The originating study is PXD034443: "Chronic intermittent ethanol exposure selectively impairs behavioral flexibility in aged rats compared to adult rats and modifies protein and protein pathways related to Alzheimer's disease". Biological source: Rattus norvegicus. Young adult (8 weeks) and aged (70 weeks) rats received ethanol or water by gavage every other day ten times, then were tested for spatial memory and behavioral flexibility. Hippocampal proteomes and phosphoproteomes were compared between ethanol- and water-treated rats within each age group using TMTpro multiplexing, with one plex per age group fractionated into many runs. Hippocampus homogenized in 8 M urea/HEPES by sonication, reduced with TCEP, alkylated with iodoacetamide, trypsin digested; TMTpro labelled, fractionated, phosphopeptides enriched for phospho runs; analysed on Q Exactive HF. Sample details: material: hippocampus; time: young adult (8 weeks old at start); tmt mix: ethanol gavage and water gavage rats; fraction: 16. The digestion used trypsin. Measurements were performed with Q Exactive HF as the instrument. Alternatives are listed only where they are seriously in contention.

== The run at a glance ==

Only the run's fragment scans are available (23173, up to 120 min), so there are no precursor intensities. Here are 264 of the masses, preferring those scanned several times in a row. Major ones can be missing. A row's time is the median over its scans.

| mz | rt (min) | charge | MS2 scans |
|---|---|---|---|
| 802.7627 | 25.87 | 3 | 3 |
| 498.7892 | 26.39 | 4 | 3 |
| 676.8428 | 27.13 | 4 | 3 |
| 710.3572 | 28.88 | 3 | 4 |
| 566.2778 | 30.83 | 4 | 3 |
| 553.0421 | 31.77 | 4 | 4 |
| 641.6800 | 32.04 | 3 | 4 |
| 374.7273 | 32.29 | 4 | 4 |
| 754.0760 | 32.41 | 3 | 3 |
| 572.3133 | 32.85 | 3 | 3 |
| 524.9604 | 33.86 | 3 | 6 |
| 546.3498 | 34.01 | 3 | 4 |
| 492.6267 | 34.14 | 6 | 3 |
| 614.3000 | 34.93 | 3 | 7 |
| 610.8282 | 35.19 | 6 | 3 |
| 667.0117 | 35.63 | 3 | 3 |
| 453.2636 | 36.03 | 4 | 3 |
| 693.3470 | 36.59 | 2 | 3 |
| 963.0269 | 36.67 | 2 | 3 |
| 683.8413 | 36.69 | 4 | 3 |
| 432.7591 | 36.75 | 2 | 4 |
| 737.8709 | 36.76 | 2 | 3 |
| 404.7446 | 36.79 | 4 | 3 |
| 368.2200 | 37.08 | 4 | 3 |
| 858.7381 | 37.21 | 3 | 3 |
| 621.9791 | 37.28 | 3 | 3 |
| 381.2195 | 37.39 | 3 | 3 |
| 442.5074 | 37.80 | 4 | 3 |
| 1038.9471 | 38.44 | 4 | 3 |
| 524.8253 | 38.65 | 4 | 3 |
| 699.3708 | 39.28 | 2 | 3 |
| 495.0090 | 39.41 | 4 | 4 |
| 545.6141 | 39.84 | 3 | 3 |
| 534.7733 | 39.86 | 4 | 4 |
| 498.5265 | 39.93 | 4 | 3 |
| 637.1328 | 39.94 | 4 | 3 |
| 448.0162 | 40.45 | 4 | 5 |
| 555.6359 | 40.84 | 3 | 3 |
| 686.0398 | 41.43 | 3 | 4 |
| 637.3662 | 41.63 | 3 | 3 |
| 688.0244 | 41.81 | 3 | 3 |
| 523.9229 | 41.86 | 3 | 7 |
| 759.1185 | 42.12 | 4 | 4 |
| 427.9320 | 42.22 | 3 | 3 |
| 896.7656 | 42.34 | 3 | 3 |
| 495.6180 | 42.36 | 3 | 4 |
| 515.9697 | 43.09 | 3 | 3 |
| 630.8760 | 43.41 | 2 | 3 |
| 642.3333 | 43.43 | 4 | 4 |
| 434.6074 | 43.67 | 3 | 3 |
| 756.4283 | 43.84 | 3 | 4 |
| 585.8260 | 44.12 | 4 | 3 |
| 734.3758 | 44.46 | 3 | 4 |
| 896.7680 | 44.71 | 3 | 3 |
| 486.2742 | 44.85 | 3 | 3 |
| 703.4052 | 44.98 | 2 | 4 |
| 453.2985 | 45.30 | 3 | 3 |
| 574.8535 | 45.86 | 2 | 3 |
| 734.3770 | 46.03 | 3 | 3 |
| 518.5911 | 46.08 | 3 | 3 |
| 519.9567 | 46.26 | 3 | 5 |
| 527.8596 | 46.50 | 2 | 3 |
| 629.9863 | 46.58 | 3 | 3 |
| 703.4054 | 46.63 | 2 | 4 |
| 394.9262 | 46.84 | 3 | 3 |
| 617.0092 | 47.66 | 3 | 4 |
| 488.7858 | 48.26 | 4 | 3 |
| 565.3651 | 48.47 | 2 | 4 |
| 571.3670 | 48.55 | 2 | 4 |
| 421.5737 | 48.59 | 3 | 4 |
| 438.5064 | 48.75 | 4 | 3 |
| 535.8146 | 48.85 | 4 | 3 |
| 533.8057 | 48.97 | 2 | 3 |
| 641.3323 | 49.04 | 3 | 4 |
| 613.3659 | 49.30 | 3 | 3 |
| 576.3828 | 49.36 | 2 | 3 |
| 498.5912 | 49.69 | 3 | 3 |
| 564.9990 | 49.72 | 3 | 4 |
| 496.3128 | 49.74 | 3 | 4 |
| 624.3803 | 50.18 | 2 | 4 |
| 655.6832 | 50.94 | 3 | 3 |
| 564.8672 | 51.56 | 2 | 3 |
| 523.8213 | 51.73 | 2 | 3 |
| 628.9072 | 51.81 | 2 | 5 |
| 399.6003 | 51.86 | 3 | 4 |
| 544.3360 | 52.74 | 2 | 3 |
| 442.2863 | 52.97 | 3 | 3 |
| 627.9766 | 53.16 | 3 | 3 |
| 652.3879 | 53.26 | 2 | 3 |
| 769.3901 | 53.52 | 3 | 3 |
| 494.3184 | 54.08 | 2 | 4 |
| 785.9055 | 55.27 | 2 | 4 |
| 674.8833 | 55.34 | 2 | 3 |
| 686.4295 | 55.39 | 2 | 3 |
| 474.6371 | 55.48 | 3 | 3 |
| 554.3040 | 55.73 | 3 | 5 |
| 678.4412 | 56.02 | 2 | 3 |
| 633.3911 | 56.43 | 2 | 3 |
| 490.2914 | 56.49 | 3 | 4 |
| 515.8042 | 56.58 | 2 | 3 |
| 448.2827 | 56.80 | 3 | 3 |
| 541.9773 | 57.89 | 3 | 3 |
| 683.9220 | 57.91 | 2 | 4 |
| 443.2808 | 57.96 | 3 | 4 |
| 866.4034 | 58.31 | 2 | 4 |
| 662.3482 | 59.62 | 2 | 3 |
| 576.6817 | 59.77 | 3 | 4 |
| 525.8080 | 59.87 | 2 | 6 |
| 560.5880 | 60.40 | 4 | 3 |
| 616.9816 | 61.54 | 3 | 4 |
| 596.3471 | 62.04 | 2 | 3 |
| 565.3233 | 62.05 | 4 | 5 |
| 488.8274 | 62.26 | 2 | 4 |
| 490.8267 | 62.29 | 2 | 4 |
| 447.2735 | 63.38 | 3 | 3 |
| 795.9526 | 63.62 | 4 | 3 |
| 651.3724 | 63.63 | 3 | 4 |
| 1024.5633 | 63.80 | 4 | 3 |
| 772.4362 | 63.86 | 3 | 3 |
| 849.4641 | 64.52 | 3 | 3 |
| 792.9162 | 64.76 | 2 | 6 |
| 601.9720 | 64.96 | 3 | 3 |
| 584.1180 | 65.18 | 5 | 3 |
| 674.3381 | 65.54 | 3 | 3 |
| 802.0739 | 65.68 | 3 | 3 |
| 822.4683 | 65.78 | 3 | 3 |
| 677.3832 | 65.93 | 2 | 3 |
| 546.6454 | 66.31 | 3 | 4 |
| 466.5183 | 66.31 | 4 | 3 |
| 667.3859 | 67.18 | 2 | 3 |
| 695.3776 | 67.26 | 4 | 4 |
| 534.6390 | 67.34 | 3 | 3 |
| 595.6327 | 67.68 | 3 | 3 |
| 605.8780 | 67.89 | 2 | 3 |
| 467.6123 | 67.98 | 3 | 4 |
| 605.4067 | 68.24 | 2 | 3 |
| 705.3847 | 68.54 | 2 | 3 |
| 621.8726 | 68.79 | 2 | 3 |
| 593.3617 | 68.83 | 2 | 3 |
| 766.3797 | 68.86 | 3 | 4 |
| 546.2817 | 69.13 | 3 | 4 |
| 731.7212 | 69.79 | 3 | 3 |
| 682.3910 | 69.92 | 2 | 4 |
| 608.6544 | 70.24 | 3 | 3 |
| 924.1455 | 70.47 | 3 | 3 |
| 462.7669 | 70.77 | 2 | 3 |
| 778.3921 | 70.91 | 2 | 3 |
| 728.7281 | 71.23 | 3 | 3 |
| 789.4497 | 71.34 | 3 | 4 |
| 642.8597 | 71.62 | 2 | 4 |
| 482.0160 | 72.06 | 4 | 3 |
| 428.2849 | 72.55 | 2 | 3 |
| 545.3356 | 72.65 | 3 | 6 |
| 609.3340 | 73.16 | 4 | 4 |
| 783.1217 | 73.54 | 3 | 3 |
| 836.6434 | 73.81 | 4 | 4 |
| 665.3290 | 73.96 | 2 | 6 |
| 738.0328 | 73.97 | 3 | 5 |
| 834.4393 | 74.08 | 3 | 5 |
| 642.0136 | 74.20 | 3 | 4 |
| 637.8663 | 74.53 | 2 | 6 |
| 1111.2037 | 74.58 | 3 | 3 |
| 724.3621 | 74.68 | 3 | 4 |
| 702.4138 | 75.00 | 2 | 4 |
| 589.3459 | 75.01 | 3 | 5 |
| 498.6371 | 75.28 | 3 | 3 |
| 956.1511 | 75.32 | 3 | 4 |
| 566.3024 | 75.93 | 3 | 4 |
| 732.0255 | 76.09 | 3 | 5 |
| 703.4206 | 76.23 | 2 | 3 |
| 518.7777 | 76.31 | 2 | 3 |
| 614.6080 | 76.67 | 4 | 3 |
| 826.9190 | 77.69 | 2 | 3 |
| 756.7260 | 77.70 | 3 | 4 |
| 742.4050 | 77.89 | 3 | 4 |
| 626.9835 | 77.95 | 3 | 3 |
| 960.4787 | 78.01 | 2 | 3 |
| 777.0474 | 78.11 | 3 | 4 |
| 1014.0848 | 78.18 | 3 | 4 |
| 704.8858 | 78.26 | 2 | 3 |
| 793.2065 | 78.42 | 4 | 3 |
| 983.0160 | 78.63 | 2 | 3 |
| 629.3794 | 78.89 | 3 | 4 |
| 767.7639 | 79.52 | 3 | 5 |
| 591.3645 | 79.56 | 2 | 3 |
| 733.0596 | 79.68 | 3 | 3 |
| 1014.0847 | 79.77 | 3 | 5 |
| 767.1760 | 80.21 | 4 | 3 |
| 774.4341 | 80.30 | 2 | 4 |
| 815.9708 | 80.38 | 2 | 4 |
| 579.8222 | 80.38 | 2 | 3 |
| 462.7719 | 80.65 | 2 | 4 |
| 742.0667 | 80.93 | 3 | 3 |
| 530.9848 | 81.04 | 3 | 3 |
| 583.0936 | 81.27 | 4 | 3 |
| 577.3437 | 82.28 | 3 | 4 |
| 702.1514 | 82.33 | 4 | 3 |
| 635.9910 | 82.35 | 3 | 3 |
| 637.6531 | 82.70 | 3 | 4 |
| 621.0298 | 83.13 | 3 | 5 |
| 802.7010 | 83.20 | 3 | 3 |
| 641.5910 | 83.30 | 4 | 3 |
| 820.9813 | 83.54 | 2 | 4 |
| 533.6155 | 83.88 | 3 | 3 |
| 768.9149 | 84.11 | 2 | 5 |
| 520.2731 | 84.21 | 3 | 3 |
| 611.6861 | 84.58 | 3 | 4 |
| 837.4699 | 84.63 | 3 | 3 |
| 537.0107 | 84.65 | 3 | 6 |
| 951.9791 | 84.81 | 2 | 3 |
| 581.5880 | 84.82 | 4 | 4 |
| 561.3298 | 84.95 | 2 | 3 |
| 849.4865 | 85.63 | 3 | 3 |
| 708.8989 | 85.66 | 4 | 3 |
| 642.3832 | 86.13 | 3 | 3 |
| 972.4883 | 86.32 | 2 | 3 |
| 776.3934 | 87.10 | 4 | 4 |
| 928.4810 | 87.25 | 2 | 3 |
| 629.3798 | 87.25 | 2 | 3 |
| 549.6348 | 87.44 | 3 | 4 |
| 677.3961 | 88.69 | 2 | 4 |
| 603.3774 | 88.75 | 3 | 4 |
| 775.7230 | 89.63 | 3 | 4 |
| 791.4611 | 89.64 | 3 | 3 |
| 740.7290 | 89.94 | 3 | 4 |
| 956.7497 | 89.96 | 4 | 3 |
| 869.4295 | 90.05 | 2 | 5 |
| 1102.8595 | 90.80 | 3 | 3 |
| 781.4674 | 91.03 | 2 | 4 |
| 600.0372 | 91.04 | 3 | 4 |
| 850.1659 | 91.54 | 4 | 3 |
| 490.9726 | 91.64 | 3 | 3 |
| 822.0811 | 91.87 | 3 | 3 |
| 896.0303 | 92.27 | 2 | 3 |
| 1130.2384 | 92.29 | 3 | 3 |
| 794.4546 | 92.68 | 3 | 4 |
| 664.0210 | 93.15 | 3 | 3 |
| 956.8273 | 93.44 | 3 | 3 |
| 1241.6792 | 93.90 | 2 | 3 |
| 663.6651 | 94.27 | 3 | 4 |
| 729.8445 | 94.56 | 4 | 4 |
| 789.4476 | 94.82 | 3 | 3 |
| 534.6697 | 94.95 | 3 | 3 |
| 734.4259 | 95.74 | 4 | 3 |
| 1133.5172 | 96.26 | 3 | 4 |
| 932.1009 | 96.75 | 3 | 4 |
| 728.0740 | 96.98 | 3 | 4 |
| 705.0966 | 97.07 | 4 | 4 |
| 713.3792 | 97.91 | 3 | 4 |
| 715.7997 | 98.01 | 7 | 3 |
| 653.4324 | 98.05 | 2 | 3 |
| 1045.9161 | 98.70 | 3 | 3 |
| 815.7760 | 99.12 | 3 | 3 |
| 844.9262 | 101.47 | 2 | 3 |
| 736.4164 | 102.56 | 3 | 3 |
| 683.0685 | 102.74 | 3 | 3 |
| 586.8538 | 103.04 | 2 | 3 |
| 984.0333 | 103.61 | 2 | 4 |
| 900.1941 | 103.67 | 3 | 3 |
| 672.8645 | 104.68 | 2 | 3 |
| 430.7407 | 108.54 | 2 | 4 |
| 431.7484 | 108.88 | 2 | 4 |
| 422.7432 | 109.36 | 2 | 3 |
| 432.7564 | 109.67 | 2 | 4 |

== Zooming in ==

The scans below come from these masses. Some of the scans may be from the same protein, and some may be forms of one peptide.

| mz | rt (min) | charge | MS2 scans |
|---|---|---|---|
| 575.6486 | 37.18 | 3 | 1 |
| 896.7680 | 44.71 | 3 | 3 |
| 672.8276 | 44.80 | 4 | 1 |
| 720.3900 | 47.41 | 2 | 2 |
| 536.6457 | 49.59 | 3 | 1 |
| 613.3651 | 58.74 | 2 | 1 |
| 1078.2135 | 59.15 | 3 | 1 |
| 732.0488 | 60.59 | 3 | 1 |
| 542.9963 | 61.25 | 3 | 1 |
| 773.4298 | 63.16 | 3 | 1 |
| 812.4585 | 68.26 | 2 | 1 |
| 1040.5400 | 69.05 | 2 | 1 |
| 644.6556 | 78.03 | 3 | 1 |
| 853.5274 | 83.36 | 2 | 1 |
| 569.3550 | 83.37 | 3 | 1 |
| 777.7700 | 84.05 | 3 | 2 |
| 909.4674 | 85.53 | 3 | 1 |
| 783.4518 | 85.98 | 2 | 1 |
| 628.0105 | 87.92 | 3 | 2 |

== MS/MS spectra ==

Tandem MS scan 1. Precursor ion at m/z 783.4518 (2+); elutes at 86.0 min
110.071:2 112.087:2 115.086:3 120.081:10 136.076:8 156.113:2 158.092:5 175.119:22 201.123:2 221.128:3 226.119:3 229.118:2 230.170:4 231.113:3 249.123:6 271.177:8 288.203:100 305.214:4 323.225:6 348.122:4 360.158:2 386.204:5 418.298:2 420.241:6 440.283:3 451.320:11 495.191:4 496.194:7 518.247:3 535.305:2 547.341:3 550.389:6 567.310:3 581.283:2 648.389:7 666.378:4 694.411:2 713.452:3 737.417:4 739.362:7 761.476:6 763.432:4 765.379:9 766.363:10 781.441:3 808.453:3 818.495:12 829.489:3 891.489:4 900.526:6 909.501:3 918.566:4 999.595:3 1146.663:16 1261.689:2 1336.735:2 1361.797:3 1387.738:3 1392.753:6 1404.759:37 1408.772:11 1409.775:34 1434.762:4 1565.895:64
Assigned peaks: 175.12 [y1 +R], 829.49 [y8], 900.53 [y9 +A], 999.60 [y10 +V], 1146.66 [y11 +F], 420.24 [b1 +[TMTpro]-D], 567.31 [b2 +F], 666.38 [b3 +V], 737.42 [b4 +A], 808.45 [b5 +A], 909.50 [b6 +T], 158.09 [y1-NH3], 891.49 [b6-H2O], 1565.90 [parent], 112.09 [imm. R-NH3], 120.08 [imm. F], 305.21 [intact tag]
Best match: [TMTpro]-DFVAATIQAIGR
Confidence: very strong
Close rivals: none found
Another precursor seems to contribute: [TMTpro]-ETLLGVQEDVDEYVK[TMTpro], 3+, precursor 782.43. Ions: 451.32 [y1], 535.31 [b2], 550.39 [y2], 648.39 [b3], 713.45 [y3], 761.48 [b4], 818.50 [b5]

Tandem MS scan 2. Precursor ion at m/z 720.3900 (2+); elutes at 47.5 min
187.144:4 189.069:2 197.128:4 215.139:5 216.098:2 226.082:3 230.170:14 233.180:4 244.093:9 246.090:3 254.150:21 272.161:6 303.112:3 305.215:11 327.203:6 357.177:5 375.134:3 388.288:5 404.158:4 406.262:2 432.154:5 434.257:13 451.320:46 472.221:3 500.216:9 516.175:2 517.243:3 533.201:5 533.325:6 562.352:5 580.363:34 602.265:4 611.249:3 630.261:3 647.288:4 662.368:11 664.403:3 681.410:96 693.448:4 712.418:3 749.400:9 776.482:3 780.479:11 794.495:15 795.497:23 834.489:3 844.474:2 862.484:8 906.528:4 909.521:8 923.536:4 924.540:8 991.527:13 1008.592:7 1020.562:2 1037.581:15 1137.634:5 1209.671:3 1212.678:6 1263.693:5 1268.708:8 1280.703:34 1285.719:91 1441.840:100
Assigned peaks: 451.32 [y1 +K[TMTpro]], 580.36 [y2 +E], 681.41 [y3 +T], 794.50 [y4 +I], 923.54 [y5 +E], 1037.58 [y6 +N], 215.14 [b2 +LT], 272.16 [b3 +G], 517.24 [b5 +MN], 562.35 [y2-H2O], 776.48 [y4-H2O], 1020.56 [y6-NH3], 197.13 [b2-H2O], 254.15 [b3-H2O], 500.22 [b5-NH3], 187.14 [a2], 303.11 [internal GMN], 357.18 [internal NEI], 375.13 [internal MNE], 404.16 [internal TGMN], 432.15 [internal GMNE], 305.22 [intact tag]
Best match: LTGMNEITEK[TMTpro]
Confidence: very strong
Close rivals: none found

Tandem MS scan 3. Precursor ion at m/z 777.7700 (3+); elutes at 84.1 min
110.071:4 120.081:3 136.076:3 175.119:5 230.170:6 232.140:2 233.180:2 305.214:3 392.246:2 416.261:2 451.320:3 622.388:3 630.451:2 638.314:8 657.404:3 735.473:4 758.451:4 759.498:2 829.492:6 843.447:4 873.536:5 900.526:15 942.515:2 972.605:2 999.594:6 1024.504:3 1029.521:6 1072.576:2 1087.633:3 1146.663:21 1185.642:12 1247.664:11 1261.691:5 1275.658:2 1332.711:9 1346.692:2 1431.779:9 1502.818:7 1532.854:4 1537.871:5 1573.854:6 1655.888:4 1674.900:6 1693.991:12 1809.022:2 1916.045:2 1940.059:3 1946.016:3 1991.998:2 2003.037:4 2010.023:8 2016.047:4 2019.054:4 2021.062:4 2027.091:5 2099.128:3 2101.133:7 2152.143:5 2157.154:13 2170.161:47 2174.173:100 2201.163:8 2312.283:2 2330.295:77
Against scan 1, the neutral mass is about 765.40 Da heavier. Recurring here: scan 1's y1, y8, y9, y10 and y11. Moved by the same mass: scan 1's b1 to 1185.64 (b5 here), b2 to 1332.71 (b6 here), b3 to 1431.78 (b7 here), b4 to 1502.82 (b8 here), b5 to 1573.85 (b9 here).
Assigned peaks: 175.12 [y1 +R], 232.14 [y2 +G], 416.26 [y4 +AI], 657.40 [y6 +IQ], 758.45 [y7 +T], 829.49 [y8 +A], 900.53 [y9 +A], 999.59 [y10 +V], 1146.66 [y11 +F], 1261.69 [y12 +D], 1693.99 [y13 +K[TMTpro]], 1809.02 [y14 +D], 1940.06 [y15 +M], 392.25 [b1 +[TMTpro]-S], 638.31 [b3 +MD], 1185.64 [b5 +K[TMTpro]D], 1332.71 [b6 +F], 1431.78 [b7 +V], 1502.82 [b8 +A], 1573.85 [b9 +A], 1674.90 [b10 +T], 1916.05 [b12 +IQ], 120.08 [imm. F], 305.21 [intact tag]
Best match: [TMTpro]-SMDK[TMTpro]DFVAATIQAIGR
Confidence: very strong
Close rivals: none found

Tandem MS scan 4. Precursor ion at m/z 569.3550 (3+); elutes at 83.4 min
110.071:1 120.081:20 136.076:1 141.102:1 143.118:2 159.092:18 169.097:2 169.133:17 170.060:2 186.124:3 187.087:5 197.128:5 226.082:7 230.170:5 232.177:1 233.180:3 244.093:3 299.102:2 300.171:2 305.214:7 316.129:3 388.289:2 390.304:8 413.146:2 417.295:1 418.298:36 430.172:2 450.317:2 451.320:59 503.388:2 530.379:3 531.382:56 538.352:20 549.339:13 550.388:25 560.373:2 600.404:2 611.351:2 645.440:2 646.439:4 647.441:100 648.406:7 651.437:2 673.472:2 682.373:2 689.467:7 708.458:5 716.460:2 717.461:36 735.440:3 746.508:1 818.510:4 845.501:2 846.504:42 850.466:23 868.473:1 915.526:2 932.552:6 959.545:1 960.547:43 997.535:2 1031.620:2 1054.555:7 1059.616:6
Assigned peaks: 451.32 [y1 +K[TMTpro]], 550.39 [y2 +V], 647.44 [y3 +P], 746.51 [y4 +V], 418.30 [b1 +[TMTpro]-I], 531.38 [b2 +L], 717.46 [b3 +W], 846.50 [b4 +E], 960.55 [b5 +N], 1059.62 [b6 +V], 390.30 [a1], 503.39 [a2], 689.47 [a3], 818.51 [a4], 932.55 [a5], 1031.62 [a6], 169.13 [internal VP-CO], 197.13 [internal VP], 226.08 [internal EN-H2O], 244.09 [internal EN], 300.17 [internal LW], 316.13 [internal WE], 430.17 [internal WEN], 159.09 [imm. W], 305.21 [intact tag]
Best match: [TMTpro]-ILWENVPVK[TMTpro]
Confidence: very strong
Close rivals: none found
Another precursor seems to contribute: [TMTpro]-IMVSDFGLSK[TMTpro], 3+, precursor 569.00. Ions: 538.35 [y2], 549.34 [b2], 648.41 [b3], 651.44 [y3], 708.46 [y4], 735.44 [b4], 850.47 [b5], 997.54 [b6], 1054.56 [b7]

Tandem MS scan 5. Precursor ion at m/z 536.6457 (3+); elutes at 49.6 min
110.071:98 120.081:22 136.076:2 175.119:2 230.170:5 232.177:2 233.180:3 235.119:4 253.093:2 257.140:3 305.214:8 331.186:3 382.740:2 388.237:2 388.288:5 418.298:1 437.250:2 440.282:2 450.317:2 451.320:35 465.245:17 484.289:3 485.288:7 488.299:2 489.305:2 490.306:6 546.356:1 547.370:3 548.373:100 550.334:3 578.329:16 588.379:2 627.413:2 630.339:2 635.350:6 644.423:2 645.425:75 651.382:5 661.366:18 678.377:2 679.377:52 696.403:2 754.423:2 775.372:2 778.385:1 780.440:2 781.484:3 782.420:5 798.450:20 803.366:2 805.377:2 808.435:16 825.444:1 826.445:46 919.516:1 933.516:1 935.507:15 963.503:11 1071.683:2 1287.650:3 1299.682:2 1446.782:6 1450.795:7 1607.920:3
Assigned peaks: 451.32 [y1 +K[TMTpro]], 548.37 [y2 +P], 645.43 [y3 +P], 465.25 [b1 +[TMTpro]-C[Carbamidomethyl]], 578.33 [b2 +L], 679.38 [b3 +T], 826.45 [b4 +F], 963.50 [b5 +H], 627.41 [y3-H2O], 661.37 [b3-H2O], 808.44 [b4-H2O], 437.25 [a1], 550.33 [a2], 651.38 [a3], 798.45 [a4], 935.51 [a5], 1607.92 [parent], 235.12 [internal HP], 110.07 [imm. H], 120.08 [imm. F], 305.21 [intact tag]
Best match: [TMTpro]-C[Carbamidomethyl]LTFHPPK[TMTpro]
Confidence: very strong
Close rivals: none found

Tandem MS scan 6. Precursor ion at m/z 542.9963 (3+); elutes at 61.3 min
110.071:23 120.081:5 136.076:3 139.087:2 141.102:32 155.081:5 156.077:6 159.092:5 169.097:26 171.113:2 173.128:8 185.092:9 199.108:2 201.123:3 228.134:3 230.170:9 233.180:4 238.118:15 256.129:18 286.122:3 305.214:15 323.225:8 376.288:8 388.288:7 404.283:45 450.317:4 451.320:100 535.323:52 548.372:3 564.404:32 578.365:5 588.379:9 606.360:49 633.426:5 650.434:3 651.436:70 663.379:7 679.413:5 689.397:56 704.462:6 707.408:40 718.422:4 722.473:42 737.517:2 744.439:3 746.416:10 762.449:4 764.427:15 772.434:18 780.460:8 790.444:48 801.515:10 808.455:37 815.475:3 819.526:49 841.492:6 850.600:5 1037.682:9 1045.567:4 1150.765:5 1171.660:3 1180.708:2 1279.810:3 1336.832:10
Assigned peaks: 451.32 [y1 +K[TMTpro]], 564.40 [y2 +L], 651.44 [y3 +S], 722.47 [y4 +A], 819.53 [y5 +P], 404.28 [b1 +[TMTpro]-V], 535.32 [b2 +M], 606.36 [b3 +A], 707.41 [b4 +T], 808.46 [b5 +T], 633.43 [y3-H2O], 704.46 [y4-H2O], 801.52 [y5-H2O], 689.40 [b4-H2O], 790.44 [b5-H2O], 1045.57 [b8-H2O], 376.29 [a1], 578.37 [a3], 679.41 [a4], 780.46 [a5], 141.10 [internal PA-CO], 169.10 [internal PA], 171.11 [internal TP-CO], 173.13 [internal SL-CO], 199.11 [internal TP], 201.12 [internal SL], 238.12 [internal PAS-H2O], 256.13 [internal PAS], 305.21 [intact tag]
Best match: [TMTpro]-VMATTPASLK[TMTpro]
Confidence: very strong
Close rivals: none found

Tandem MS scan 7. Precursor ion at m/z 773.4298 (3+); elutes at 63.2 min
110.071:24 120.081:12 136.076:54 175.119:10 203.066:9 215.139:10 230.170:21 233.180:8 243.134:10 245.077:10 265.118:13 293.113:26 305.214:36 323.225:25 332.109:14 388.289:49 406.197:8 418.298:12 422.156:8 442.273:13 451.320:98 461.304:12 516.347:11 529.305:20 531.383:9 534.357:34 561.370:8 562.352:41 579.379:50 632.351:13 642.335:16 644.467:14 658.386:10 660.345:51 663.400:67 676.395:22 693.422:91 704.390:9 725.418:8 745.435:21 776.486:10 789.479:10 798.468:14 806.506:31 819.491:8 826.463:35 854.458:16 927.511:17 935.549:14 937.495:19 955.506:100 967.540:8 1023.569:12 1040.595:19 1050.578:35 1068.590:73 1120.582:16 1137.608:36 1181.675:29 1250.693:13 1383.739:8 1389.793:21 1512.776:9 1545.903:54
Assigned peaks: 451.32 [y1 +K[TMTpro]], 579.38 [y2 +Q], 693.42 [y3 +N], 806.51 [y4 +L], 935.55 [y5 +E], 1050.58 [y6 +D], 1137.61 [y7 +S], 1250.69 [y8 +L], 534.36 [b2 +TK[TMTpro]], 663.40 [b3 +E], 826.46 [b4 +Y], 955.51 [b5 +E], 1068.59 [b6 +L], 1181.68 [b7 +L], 1383.74 [b9 +SD], 1512.78 [b10 +E], 561.37 [y2-H2O], 562.35 [y2-NH3], 676.40 [y3-NH3], 789.48 [y4-NH3], 1120.58 [y7-NH3], 516.35 [b2-H2O], 937.50 [b5-H2O], 798.47 [a4], 927.51 [a5], 1040.60 [a6], 203.07 [internal SD], 215.14 [internal EL-CO], 243.13 [internal EL], 245.08 [internal DE], 265.12 [internal EY-CO], 293.11 [internal EY], 332.11 [internal SDE], 406.20 [internal YEL], 422.16 [internal EYE], 725.42 [internal K[TMTpro]EY], 854.46 [internal K[TMTpro]EYE], 136.08 [imm. Y], 305.21 [intact tag]
Best match: TK[TMTpro]EYELLSDELNQK[TMTpro]
Confidence: very strong
Close rivals: none found

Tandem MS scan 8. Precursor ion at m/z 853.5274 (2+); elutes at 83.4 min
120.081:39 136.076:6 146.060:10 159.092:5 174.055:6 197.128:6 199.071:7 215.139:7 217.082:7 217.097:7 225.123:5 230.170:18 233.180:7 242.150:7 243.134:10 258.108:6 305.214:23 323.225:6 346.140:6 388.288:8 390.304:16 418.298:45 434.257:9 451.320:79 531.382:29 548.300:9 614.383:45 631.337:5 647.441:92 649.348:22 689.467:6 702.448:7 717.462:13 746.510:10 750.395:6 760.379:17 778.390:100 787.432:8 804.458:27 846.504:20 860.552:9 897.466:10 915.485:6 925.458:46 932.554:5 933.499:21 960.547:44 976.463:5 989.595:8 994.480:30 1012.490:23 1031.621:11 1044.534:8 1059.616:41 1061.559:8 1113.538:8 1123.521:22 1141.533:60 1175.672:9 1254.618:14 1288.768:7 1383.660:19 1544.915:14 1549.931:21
Same neutral mass as scan 4, at another charge and at about the same time. Recurring here: that scan's b2, b3, b4, b5, b6, y1, y3 and y4.
Assigned peaks: 451.32 [y1 +K[TMTpro]], 647.44 [y3 +PV], 746.51 [y4 +V], 860.55 [y5 +N], 989.60 [y6 +E], 1175.67 [y7 +W], 1288.77 [y8 +L], 418.30 [b1 +[TMTpro]-I], 531.38 [b2 +L], 717.46 [b3 +W], 846.50 [b4 +E], 960.55 [b5 +N], 1059.62 [b6 +V], 390.30 [a1], 689.47 [a3], 932.55 [a5], 1031.62 [a6], 159.09 [imm. W], 305.21 [intact tag]
Best match: [TMTpro]-ILWENVPVK[TMTpro]
Confidence: very strong
Close rivals: none found

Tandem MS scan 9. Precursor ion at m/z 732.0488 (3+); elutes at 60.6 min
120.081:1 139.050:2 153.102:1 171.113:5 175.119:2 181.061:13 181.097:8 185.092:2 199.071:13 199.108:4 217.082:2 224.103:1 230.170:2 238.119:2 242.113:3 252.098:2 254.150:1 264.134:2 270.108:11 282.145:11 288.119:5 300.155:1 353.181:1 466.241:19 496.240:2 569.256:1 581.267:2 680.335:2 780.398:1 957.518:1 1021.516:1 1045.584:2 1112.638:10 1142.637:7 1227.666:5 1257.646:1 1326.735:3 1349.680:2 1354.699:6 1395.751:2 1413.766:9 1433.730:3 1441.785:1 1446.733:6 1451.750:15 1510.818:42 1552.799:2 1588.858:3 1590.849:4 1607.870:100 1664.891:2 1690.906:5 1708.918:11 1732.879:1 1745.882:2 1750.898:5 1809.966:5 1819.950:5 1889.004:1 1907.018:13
Assigned peaks: 175.12 [y1 +R], 466.24 [y4 +GFS], 581.27 [y5 +D], 680.34 [y6 +V], 1112.64 [y7 +K[TMTpro]], 1227.67 [y8 +D], 1326.74 [y9 +V], 1413.77 [y10 +S], 1510.82 [y11 +P], 1607.87 [y12 +P], 1708.92 [y13 +T], 1809.97 [y14 +T], 1907.02 [y15 +P], 217.08 [b2 +[Acetyl]-SS], 288.12 [b3 +A], 1395.75 [y10-H2O], 1590.85 [y12-NH3], 1690.91 [y13-H2O], 1889.00 [y15-H2O], 199.07 [b2-H2O], 270.11 [b3-H2O], 569.26 [b6-H2O], 171.11 [internal PT-CO], 181.10 [internal PT-H2O], 185.09 [internal PS], 199.11 [internal PT], 264.13 [internal PPS-H2O], 282.15 [internal PPS], 300.16 [internal PTT], 496.24 [internal PPSVD], 120.08 [imm. F]
Best match: [Acetyl]-SSAPTTPPSVDK[TMTpro]VDGFSR
Confidence: very strong
Close rivals: none found

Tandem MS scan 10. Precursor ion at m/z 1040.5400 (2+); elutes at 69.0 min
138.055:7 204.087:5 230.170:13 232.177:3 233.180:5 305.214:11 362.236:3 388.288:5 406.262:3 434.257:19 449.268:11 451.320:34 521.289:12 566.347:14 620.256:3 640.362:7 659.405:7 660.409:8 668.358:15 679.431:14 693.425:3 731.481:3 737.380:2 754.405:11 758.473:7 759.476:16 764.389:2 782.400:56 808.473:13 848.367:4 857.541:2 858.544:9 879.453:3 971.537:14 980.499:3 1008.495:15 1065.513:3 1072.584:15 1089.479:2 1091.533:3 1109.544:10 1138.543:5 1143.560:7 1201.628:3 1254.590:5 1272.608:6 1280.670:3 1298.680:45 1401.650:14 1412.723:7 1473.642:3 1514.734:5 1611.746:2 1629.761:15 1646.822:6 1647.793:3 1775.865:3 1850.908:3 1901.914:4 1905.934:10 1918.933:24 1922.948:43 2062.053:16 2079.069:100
Assigned peaks: 451.32 [y1 +K[TMTpro]], 566.35 [y2 +D], 679.43 [y3 +L], 808.47 [y4 +E], 971.54 [y5 +Y], 1072.58 [y6 +T], 1201.63 [y7 +E], 1298.68 [y8 +P], 1412.72 [y9 +N], 1646.82 [y11 +SF], 434.26 [b1 +[TMTpro]-E], 521.29 [b2 +S], 668.36 [b3 +F], 782.40 [b4 +N], 879.45 [b5 +P], 1008.50 [b6 +E], 1109.54 [b7 +T], 1272.61 [b8 +Y], 1401.65 [b9 +E], 1514.73 [b10 +L], 1629.76 [b11 +D], 1280.67 [y8-H2O], 764.39 [b4-H2O], 1091.53 [b7-H2O], 1254.59 [b8-H2O], 1611.75 [b11-H2O], 406.26 [a1], 640.36 [a3], 754.41 [a4], 980.50 [a6], 620.26 [internal PETYE], 305.21 [intact tag]
Best match: [TMTpro]-ESFNPETYELDK[TMTpro]
Confidence: very strong
Close rivals: none found

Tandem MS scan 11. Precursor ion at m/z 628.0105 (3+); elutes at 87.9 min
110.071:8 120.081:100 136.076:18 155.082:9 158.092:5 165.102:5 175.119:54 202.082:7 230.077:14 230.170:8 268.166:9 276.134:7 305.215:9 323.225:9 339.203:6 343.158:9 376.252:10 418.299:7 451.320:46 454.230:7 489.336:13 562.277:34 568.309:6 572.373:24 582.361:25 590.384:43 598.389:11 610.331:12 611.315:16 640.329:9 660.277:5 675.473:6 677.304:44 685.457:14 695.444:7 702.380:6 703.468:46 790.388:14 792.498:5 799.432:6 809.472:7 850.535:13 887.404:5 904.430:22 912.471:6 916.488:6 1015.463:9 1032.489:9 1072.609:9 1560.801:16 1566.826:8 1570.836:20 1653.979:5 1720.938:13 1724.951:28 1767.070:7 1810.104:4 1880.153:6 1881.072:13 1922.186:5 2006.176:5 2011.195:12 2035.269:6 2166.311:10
Assigned peaks: 175.12 [y1 +R], 562.28 [y4 +NC[Carbamidomethyl]L], 677.30 [y5 +N[Deamidated]], 790.39 [y6 +I], 904.43 [y7 +N], 1032.49 [y8 +Q], 376.25 [b1 +[TMTpro]-A], 489.34 [b2 +L], 590.38 [b3 +T], 703.47 [b4 +L], 850.54 [b5 +F], 158.09 [y1-NH3], 660.28 [y5-NH3], 887.40 [y7-NH3], 1015.46 [y8-NH3], 572.37 [b3-H2O], 685.46 [b4-H2O], 675.47 [a4], 202.08 [internal N[Deamidated]N-CO], 230.08 [internal N[Deamidated]N], 276.13 [internal FQ], 120.08 [imm. F], 305.22 [intact tag]
Best match: [TMTpro]-ALTLFQNIN[Deamidated]NC[Carbamidomethyl]LR
Confidence: very strong
Close rivals: none found

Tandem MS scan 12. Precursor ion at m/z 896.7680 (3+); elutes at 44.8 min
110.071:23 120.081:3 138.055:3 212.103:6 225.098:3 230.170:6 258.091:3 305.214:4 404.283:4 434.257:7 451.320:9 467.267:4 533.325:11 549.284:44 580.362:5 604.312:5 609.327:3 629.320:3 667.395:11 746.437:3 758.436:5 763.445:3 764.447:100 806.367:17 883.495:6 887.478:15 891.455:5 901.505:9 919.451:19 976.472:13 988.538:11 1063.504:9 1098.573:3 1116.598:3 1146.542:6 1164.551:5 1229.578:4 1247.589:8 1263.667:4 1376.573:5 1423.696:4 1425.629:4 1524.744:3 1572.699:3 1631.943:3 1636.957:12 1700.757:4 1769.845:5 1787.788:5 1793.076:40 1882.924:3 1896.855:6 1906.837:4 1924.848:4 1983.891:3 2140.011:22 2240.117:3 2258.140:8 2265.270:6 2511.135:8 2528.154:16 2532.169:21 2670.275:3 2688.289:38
Assigned peaks: 451.32 [y1 +K[TMTpro]], 580.36 [y2 +E], 667.40 [y3 +S], 764.45 [y4 +P], 901.51 [y5 +H], 988.54 [y6 +S], 1116.60 [y7 +Q], 1263.67 [y8 +F], 1423.70 [y9 +C[Carbamidomethyl]], 1524.74 [y10 +T], 1769.85 [y13 +GST], 1882.92 [y14 +I], 2140.01 [y16 +PC[Carbamidomethyl]], 434.26 [b1 +[TMTpro]-E], 549.28 [b2 +D], 806.37 [b4 +PC[Carbamidomethyl]], 919.45 [b5 +I], 976.47 [b6 +G], 1063.50 [b7 +S], 1164.55 [b8 +T], 1425.63 [b10 +TC[Carbamidomethyl]], 1572.70 [b11 +F], 1700.76 [b12 +Q], 1787.79 [b13 +S], 1924.85 [b14 +H], 746.44 [y4-H2O], 883.50 [y5-H2O], 1146.54 [b8-H2O], 1247.59 [b9-H2O], 1906.84 [b14-H2O], 891.46 [a5], 1896.86 [a14], 2688.29 [parent], 225.10 [internal SH], 258.09 [internal PC[Carbamidomethyl]], 110.07 [imm. H], 120.08 [imm. F], 305.21 [intact tag]
Best match: [TMTpro]-EDPC[Carbamidomethyl]IGSTTC[Carbamidomethyl]FQSHPSEK[TMTpro]
Confidence: very strong
Close rivals: none found

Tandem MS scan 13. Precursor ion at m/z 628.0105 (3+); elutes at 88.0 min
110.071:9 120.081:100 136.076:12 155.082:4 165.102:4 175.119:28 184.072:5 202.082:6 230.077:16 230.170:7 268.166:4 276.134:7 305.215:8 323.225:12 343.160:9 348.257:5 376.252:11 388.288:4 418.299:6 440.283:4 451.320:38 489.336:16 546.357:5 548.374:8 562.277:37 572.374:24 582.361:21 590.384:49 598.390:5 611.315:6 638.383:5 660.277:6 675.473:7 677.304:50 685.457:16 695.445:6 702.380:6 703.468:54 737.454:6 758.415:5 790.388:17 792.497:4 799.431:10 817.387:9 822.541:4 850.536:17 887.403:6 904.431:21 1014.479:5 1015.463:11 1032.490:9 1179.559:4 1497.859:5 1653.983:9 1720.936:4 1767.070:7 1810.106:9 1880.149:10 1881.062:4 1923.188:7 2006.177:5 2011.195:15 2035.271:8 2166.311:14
The same precursor as scan 11 and at about the same time. The peaks in common include scan 11's b4, b5, y1, y4, y5, y6, y7 and y8.
Assigned peaks: 175.12 [y1 +R], 562.28 [y4 +NC[Carbamidomethyl]L], 677.30 [y5 +N[Deamidated]], 790.39 [y6 +I], 904.43 [y7 +N], 1032.49 [y8 +Q], 1179.56 [y9 +F], 376.25 [b1 +[TMTpro]-A], 489.34 [b2 +L], 590.38 [b3 +T], 703.47 [b4 +L], 850.54 [b5 +F], 660.28 [y5-NH3], 887.40 [y7-NH3], 1015.46 [y8-NH3], 572.37 [b3-H2O], 685.46 [b4-H2O], 348.26 [a1], 675.47 [a4], 822.54 [a5], 202.08 [internal N[Deamidated]N-CO], 230.08 [internal N[Deamidated]N], 276.13 [internal FQ], 343.16 [internal NIN[Deamidated]], 120.08 [imm. F], 305.22 [intact tag]
Best match: [TMTpro]-ALTLFQNIN[Deamidated]NC[Carbamidomethyl]LR
Confidence: very strong
Close rivals: none found

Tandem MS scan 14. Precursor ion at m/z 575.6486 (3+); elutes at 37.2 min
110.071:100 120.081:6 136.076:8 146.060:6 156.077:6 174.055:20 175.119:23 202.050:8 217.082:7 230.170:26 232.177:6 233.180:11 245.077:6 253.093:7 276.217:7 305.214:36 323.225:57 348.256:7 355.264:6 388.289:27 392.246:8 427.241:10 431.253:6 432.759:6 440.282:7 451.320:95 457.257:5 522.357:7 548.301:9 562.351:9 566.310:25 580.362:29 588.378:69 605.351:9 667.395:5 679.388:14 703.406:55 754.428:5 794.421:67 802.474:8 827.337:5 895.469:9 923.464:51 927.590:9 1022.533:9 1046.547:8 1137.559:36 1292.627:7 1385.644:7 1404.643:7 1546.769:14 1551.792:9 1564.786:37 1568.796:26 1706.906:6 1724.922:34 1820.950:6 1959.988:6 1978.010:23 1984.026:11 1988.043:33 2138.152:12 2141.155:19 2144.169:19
Assigned peaks: 451.32 [y1 +K[TMTpro]], 588.38 [y2 +H], 703.41 [y3 +D], 802.47 [y4 +V], 1046.55 [y6 +DE], 392.25 [b1 +[TMTpro]-S], 566.31 [b3 +SS], 679.39 [b4 +L], 794.42 [b5 +D], 923.46 [b6 +E], 1022.53 [b7 +V], 1137.56 [b8 +D], 457.26 [y5-H2O++], 548.30 [b3-H2O], 895.47 [a6], 1724.92 [parent], 217.08 [internal DE-CO], 245.08 [internal DE], 253.09 [internal DH], 110.07 [imm. H], 305.21 [intact tag]
Best match: [TMTpro]-SSSLDEVDHK[TMTpro]
Confidence: very strong
Close rivals: none found

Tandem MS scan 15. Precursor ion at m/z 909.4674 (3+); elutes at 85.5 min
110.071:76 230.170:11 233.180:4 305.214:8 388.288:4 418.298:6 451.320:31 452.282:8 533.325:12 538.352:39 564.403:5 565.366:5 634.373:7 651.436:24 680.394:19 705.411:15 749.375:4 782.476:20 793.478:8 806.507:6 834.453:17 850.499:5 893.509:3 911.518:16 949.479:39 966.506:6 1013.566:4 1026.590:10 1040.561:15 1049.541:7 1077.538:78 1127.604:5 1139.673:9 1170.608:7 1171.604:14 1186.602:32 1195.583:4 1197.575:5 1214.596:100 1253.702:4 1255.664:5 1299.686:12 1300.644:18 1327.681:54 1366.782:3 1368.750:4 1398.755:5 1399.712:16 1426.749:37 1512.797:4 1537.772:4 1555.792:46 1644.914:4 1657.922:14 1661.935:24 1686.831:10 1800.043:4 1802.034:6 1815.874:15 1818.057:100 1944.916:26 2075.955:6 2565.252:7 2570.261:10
Assigned peaks: 451.32 [y1 +K[TMTpro]], 538.35 [y2 +S], 651.44 [y3 +L], 782.48 [y4 +M], 911.52 [y5 +E], 1040.56 [y6 +E], 1171.60 [y7 +M], 1300.64 [y8 +E], 1399.71 [y9 +V], 1512.80 [y10 +L], 418.30 [b1 +[TMTpro]-L], 533.33 [b2 +D], 634.37 [b3 +T], 705.41 [b4 +A], 834.45 [b5 +E], 949.48 [b6 +D], 1077.54 [b7 +Q], 1214.60 [b8 +H], 1327.68 [b9 +L], 1426.75 [b10 +V], 1555.79 [b11 +E], 1686.83 [b12 +M], 1815.87 [b13 +E], 1944.92 [b14 +E], 2075.96 [b15 +M], 893.51 [y5-H2O], 1197.58 [b8-NH3], 1537.77 [b11-H2O], 1049.54 [a7], 1186.60 [a8], 1299.69 [a9], 1398.76 [a10], 110.07 [imm. H], 305.21 [intact tag]
Best match: [TMTpro]-LDTAEDQHLVEMEEMLSK[TMTpro]
Confidence: very strong
Close rivals: none found

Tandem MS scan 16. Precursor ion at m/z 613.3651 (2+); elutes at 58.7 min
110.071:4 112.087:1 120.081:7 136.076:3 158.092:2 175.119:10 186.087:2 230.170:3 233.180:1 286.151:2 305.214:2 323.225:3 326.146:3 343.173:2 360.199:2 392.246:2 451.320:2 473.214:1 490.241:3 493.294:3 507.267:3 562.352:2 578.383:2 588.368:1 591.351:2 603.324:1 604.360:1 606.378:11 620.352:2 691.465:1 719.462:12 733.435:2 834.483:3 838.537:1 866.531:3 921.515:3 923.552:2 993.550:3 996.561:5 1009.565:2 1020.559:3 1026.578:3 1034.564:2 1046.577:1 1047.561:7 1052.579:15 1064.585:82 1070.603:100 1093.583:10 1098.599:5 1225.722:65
Assigned peaks: 175.12 [y1 +R], 360.20 [y3 +GQ], 507.27 [y4 +F], 620.35 [y5 +L], 733.44 [y6 +L], 834.48 [y7 +T], 392.25 [b1 +[TMTpro]-S], 493.29 [b2 +T], 606.38 [b3 +L], 719.46 [b4 +L], 866.53 [b5 +F], 923.55 [b6 +G], 158.09 [y1-NH3], 286.15 [y2-NH3], 343.17 [y3-NH3], 490.24 [y4-NH3], 603.32 [y5-NH3], 588.37 [b3-H2O], 578.38 [a3], 691.47 [a4], 838.54 [a5], 604.36 [parent-H2O++], 1225.72 [parent], 112.09 [imm. R-NH3], 120.08 [imm. F], 305.21 [intact tag]
Best match: [TMTpro]-STLLFGQR
Confidence: very strong
Close rivals: none found

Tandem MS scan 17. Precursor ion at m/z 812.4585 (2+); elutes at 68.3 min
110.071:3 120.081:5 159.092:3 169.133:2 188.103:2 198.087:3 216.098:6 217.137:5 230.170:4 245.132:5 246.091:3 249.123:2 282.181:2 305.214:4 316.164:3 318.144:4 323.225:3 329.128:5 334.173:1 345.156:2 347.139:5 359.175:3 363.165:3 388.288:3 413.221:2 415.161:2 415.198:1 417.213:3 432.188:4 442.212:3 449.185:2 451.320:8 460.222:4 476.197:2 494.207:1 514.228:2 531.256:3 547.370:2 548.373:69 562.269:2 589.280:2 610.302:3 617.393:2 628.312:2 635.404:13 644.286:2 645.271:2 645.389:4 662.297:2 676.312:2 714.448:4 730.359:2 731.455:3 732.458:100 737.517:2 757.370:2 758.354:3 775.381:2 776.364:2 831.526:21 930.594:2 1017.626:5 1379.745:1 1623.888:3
Assigned peaks: 451.32 [y1 +K[TMTpro]], 548.37 [y2 +P], 635.40 [y3 +S], 732.46 [y4 +P], 831.53 [y5 +V], 930.59 [y6 +V], 1017.63 [y7 +S], 245.13 [b2 +IM], 359.18 [b3 +N], 460.22 [b4 +T], 617.39 [y3-H2O], 714.45 [y4-H2O], 442.21 [b4-H2O], 589.28 [b5-H2O], 676.31 [b6-H2O], 775.38 [b7-H2O], 776.36 [b7-NH3], 217.14 [a2], 188.10 [internal NT-CO], 198.09 [internal NT-H2O], 216.10 [internal NT], 246.09 [internal MN], 249.12 [internal TF], 316.16 [internal FSV-H2O], 329.13 [internal MNT-H2O], 334.17 [internal FSV], 345.16 [internal NTF-H2O], 347.14 [internal MNT], 363.17 [internal NTF], 494.21 [internal MNTF], 120.08 [imm. F], 305.21 [intact tag]
Best match: IMNTFSVVPSPK[TMTpro]
Confidence: very strong
Close rivals: none found

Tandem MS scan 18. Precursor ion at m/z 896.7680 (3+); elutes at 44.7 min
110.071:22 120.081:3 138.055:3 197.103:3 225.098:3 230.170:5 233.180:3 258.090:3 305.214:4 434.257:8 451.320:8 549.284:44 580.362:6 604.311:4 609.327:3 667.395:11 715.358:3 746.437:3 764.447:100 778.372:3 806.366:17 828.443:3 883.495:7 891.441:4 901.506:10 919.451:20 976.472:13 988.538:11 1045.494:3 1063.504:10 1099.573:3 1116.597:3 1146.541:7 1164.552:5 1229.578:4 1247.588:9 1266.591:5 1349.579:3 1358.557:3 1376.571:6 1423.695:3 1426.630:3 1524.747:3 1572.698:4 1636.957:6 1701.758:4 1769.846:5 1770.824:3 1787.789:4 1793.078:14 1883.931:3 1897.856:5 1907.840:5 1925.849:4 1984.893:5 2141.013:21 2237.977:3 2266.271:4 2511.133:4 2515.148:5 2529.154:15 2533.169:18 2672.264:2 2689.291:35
Same precursor as scan 12 and at about the same time. Recurring here: scan 12's y3, y4, y5, y6, y7, y9, y10 and y13.
Assigned peaks: 451.32 [y1 +K[TMTpro]], 580.36 [y2 +E], 667.40 [y3 +S], 764.45 [y4 +P], 901.51 [y5 +H], 988.54 [y6 +S], 1116.60 [y7 +Q], 1423.70 [y9 +C[Carbamidomethyl]F], 1524.75 [y10 +T], 1769.85 [y13 +GST], 434.26 [b1 +[TMTpro]-E], 549.28 [b2 +D], 806.37 [b4 +PC[Carbamidomethyl]], 919.45 [b5 +I], 976.47 [b6 +G], 1063.50 [b7 +S], 1164.55 [b8 +T], 1572.70 [b11 +TC[Carbamidomethyl]F], 1787.79 [b13 +QS], 2237.98 [b17], 746.44 [y4-H2O], 883.50 [y5-H2O], 1099.57 [y7-NH3], 1045.49 [b7-H2O], 1146.54 [b8-H2O], 1247.59 [b9-H2O], 778.37 [a4], 197.10 [internal SH-CO], 225.10 [internal SH], 258.09 [internal PC[Carbamidomethyl]], 110.07 [imm. H], 120.08 [imm. F], 305.21 [intact tag]
Best match: [TMTpro]-EDPC[Carbamidomethyl]IGSTTC[Carbamidomethyl]FQSHPSEK[TMTpro]
Confidence: very strong
Close rivals: none found

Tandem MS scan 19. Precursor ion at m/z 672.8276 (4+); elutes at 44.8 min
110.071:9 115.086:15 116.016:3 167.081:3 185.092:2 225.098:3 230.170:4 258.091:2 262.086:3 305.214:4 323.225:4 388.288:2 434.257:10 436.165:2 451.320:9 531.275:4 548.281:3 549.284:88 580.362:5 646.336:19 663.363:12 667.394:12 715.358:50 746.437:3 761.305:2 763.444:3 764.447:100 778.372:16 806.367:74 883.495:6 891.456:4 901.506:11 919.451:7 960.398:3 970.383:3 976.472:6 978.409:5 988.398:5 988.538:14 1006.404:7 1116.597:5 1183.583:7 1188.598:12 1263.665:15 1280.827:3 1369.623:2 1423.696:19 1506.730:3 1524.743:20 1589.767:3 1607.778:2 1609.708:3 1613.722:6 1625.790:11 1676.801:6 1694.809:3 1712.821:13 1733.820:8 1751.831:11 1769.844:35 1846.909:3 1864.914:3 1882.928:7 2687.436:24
The same neutral mass as scan 12, in a different charge state and at about the same time. Shared peaks include scan 12's y5, y6, y7, y8, y9, y10, y13 and y14.
Assigned peaks: 451.32 [y1 +K[TMTpro]], 580.36 [y2 +E], 667.39 [y3 +S], 764.45 [y4 +P], 901.51 [y5 +H], 988.54 [y6 +S], 1116.60 [y7 +Q], 1263.67 [y8 +F], 1423.70 [y9 +C[Carbamidomethyl]], 1524.74 [y10 +T], 1625.79 [y11 +T], 1712.82 [y12 +S], 1769.84 [y13 +G], 1882.93 [y14 +I], 434.26 [b1 +[TMTpro]-E], 549.28 [b2 +D], 646.34 [b3 +P], 806.37 [b4 +C[Carbamidomethyl]], 919.45 [b5 +I], 976.47 [b6 +G], 746.44 [y4-H2O], 883.50 [y5-H2O], 1506.73 [y10-H2O], 1607.78 [y11-H2O], 1694.81 [y12-H2O], 1751.83 [y13-H2O], 1864.91 [y14-H2O], 531.28 [b2-H2O], 778.37 [a4], 891.46 [a5], 167.08 [internal PS-H2O], 185.09 [internal PS], 225.10 [internal SH], 258.09 [internal PC[Carbamidomethyl]], 262.09 [internal TC[Carbamidomethyl]], 436.17 [internal C[Carbamidomethyl]FQ], 110.07 [imm. H], 305.21 [intact tag]
Best match: [TMTpro]-EDPC[Carbamidomethyl]IGSTTC[Carbamidomethyl]FQSHPSEK[TMTpro]
Confidence: very strong
Close rivals: none found

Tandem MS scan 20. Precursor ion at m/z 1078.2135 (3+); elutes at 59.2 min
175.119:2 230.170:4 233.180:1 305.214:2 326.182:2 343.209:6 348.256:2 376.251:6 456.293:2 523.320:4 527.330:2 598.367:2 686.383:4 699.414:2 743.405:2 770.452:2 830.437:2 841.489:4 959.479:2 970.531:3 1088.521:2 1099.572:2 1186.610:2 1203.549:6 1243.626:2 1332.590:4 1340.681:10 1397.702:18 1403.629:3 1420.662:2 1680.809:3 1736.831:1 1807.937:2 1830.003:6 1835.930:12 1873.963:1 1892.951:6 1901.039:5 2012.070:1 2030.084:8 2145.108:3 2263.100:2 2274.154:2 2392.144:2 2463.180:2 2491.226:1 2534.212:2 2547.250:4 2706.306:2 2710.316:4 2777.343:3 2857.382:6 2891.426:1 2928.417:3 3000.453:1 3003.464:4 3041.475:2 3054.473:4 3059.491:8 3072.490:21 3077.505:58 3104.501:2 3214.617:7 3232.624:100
Assigned peaks: 175.12 [y1 +R], 343.21 [y3 +PA], 456.29 [y4 +L], 527.33 [y5 +A], 598.37 [y6 +A], 699.41 [y7 +T], 770.45 [y8 +A], 841.49 [y9 +A], 970.53 [y10 +E], 1099.57 [y11 +E], 1186.61 [y12 +S], 1243.63 [y13 +G], 1340.68 [y14 +P], 1397.70 [y15 +G], 1830.00 [y16 +K[TMTpro]], 1901.04 [y17 +A], 2030.08 [y18 +E], 2145.11 [y19 +D], 2274.15 [y20 +E], 2547.25 [y23 +GSE], 2710.32 [y24 +Y], 2857.38 [y25 +F], 376.25 [b1 +[TMTpro]-A], 523.32 [b2 +F], 686.38 [b3 +Y], 743.41 [b4 +G], 830.44 [b5 +S], 959.48 [b6 +E], 1088.52 [b7 +E], 1203.55 [b8 +D], 1332.59 [b9 +E], 1403.63 [b10 +A], 1835.93 [b11 +K[TMTpro]], 1892.95 [b12 +G], 2263.10 [b16], 2392.14 [b17 +E], 2463.18 [b18 +A], 2534.21 [b19 +A], 2706.31 [b21 +TA], 2777.34 [b22 +A], 326.18 [y3-NH3], 2012.07 [y18-H2O], 3041.48 [b25-NH3], 348.26 [a1], 1807.94 [a11], 3232.62 [parent], 305.21 [intact tag]
Best match: [TMTpro]-AFYGSEEDEAK[TMTpro]GPGSEEAATAALPAR
Confidence: very strong
Close rivals: none found

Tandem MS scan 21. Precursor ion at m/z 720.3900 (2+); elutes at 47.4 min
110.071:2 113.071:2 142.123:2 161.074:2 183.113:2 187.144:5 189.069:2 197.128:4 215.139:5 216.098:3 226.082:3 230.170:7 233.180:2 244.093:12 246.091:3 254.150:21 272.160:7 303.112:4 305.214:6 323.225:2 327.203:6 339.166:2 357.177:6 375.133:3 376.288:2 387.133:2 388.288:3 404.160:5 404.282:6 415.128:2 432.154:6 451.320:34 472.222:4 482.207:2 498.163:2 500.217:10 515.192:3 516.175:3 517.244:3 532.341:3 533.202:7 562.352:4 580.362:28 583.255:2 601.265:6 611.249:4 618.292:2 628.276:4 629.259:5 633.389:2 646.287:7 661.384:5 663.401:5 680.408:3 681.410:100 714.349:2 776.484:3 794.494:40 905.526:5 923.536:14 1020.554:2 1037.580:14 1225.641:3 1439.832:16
Same precursor as scan 2 and at about the same time. Shared peaks include scan 2's b3, b5, y1, y2, y3, y4, y5 and y6.
Assigned peaks: 451.32 [y1 +K[TMTpro]], 580.36 [y2 +E], 681.41 [y3 +T], 794.49 [y4 +I], 923.54 [y5 +E], 1037.58 [y6 +N], 1225.64 [y8 +GM], 215.14 [b2 +LT], 272.16 [b3 +G], 517.24 [b5 +MN], 646.29 [b6 +E], 562.35 [y2-H2O], 663.40 [y3-H2O], 776.48 [y4-H2O], 905.53 [y5-H2O], 1020.55 [y6-NH3], 197.13 [b2-H2O], 254.15 [b3-H2O], 500.22 [b5-NH3], 628.28 [b6-H2O], 629.26 [b6-NH3], 187.14 [a2], 618.29 [a6], 161.07 [internal GM-CO], 189.07 [internal GM], 216.10 [internal NE-CO], 226.08 [internal NE-H2O], 244.09 [internal NE], 246.09 [internal MN], 303.11 [internal GMN], 339.17 [internal NEI-H2O], 357.18 [internal NEI], 375.13 [internal MNE], 404.16 [internal TGMN], 432.15 [internal GMNE], 305.21 [intact tag]
Best match: LTGMNEITEK[TMTpro]
Confidence: very strong
Close rivals: none found

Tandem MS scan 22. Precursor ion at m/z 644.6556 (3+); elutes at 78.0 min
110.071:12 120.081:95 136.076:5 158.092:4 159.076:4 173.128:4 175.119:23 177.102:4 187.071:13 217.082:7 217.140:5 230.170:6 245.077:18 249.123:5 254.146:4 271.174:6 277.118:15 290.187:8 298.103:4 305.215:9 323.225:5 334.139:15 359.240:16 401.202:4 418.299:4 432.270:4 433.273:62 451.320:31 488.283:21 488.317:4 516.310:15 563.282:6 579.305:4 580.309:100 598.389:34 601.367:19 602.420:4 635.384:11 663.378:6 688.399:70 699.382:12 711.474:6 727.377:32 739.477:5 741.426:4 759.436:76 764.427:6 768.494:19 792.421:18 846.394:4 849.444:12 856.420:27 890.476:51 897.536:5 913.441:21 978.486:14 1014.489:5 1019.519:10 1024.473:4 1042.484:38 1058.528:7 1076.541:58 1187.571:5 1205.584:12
Assigned peaks: 175.12 [y1 +R], 359.24 [y3 +AL], 488.28 [y4 +E], 601.37 [y5 +L], 688.40 [y6 +S], 759.44 [y7 +A], 890.48 [y8 +M], 1019.52 [y9 +E], 1076.54 [y10 +G], 1205.58 [y11 +E], 433.27 [b1 +[TMTpro]-Q], 580.31 [b2 +M[Oxidation]], 727.38 [b3 +F], 856.42 [b4 +E], 913.44 [b5 +G], 1042.48 [b6 +E], 158.09 [y1-NH3], 271.17 [y2-NH3], 741.43 [y7-H2O], 1058.53 [y10-H2O], 1187.57 [y11-H2O], 516.31 [b2-CH4SO], 563.28 [b2-NH3], 663.38 [b3-CH4SO], 792.42 [b4-CH4SO], 849.44 [b5-CH4SO], 978.49 [b6-CH4SO], 1024.47 [b6-H2O], 699.38 [a3], 1014.49 [a6], 159.08 [internal AS], 187.07 [internal EG], 249.12 [internal FE-CO], 277.12 [internal FE], 334.14 [internal FEG], 401.20 [internal ASLE], 120.08 [imm. F], 305.22 [intact tag]
Best match: [TMTpro]-QM[Oxidation]FEGEMASLEALR
Confidence: very strong
Close rivals: none found

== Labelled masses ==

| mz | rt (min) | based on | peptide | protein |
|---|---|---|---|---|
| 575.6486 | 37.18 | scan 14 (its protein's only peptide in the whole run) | [TMTpro]-SSSLDEVDHK[TMTpro] | Stim2 (rests on one peptide) |
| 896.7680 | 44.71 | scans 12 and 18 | [TMTpro]-EDPC[Carbamidomethyl]IGSTTC[Carbamidomethyl]FQSHPSEK[TMTpro] | Gjc3 |
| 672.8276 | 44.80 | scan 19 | [TMTpro]-EDPC[Carbamidomethyl]IGSTTC[Carbamidomethyl]FQSHPSEK[TMTpro] | Gjc3 |
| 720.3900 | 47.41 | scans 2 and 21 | LTGMNEITEK[TMTpro] | Ap3b2 |
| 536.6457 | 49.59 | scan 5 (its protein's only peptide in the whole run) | [TMTpro]-C[Carbamidomethyl]LTFHPPK[TMTpro] | Tbck (rests on one peptide) |
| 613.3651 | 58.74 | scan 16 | [TMTpro]-STLLFGQR | Kif5b |
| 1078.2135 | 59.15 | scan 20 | [TMTpro]-AFYGSEEDEAK[TMTpro]GPGSEEAATAALPAR | Ap3b2 |
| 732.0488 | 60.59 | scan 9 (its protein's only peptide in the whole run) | [Acetyl]-SSAPTTPPSVDK[TMTpro]VDGFSR | Ppp2r5e (rests on one peptide) |
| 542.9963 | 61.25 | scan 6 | [TMTpro]-VMATTPASLK[TMTpro] | Clip1 |
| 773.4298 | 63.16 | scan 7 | TK[TMTpro]EYELLSDELNQK[TMTpro] | Kif5b |
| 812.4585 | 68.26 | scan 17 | IMNTFSVVPSPK[TMTpro] | Tubb4b (or a close relative) |
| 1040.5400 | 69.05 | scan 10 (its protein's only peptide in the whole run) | [TMTpro]-ESFNPETYELDK[TMTpro] | Sephs1 (rests on one peptide) |
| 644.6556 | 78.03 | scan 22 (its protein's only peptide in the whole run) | [TMTpro]-QM[Oxidation]FEGEMASLEALR | Fn3k (rests on one peptide) |
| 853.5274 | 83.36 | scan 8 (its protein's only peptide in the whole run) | [TMTpro]-ILWENVPVK[TMTpro] | Galc (rests on one peptide) |
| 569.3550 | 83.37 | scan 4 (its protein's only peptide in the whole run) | [TMTpro]-ILWENVPVK[TMTpro] | Galc (rests on one peptide) |
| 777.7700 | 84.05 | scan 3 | [TMTpro]-SMDK[TMTpro]DFVAATIQAIGR | Ap3b2 |
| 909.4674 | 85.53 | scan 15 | [TMTpro]-LDTAEDQHLVEMEEMLSK[TMTpro] | Clip1 |
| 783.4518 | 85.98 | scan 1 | [TMTpro]-DFVAATIQAIGR | Ap3b2 |
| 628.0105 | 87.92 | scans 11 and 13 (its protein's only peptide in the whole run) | [TMTpro]-ALTLFQNIN[Deamidated]NC[Carbamidomethyl]LR | Armc10 (rests on one peptide) |

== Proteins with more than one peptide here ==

- Scans 1, 2, 3, 20 and 21: 4 peptides of AP-3 complex subunit beta (Ap3b2, A6JCF9). These scans cover residues 268-293, 396-411 and 972-981 of its 1065 residues.
- Scans 6 and 15: 2 peptides of CAP-Gly domain-containing linker protein 1 (Clip1, Q9JK25). These scans cover residues 298-307 and 705-722 of its 1320 residues.
- Scans 7 and 16: 2 peptides of Kinesin-1 heavy chain (Kif5b, Q2PQA9). These scans cover residues 314-321 and 513-526 of its 963 residues.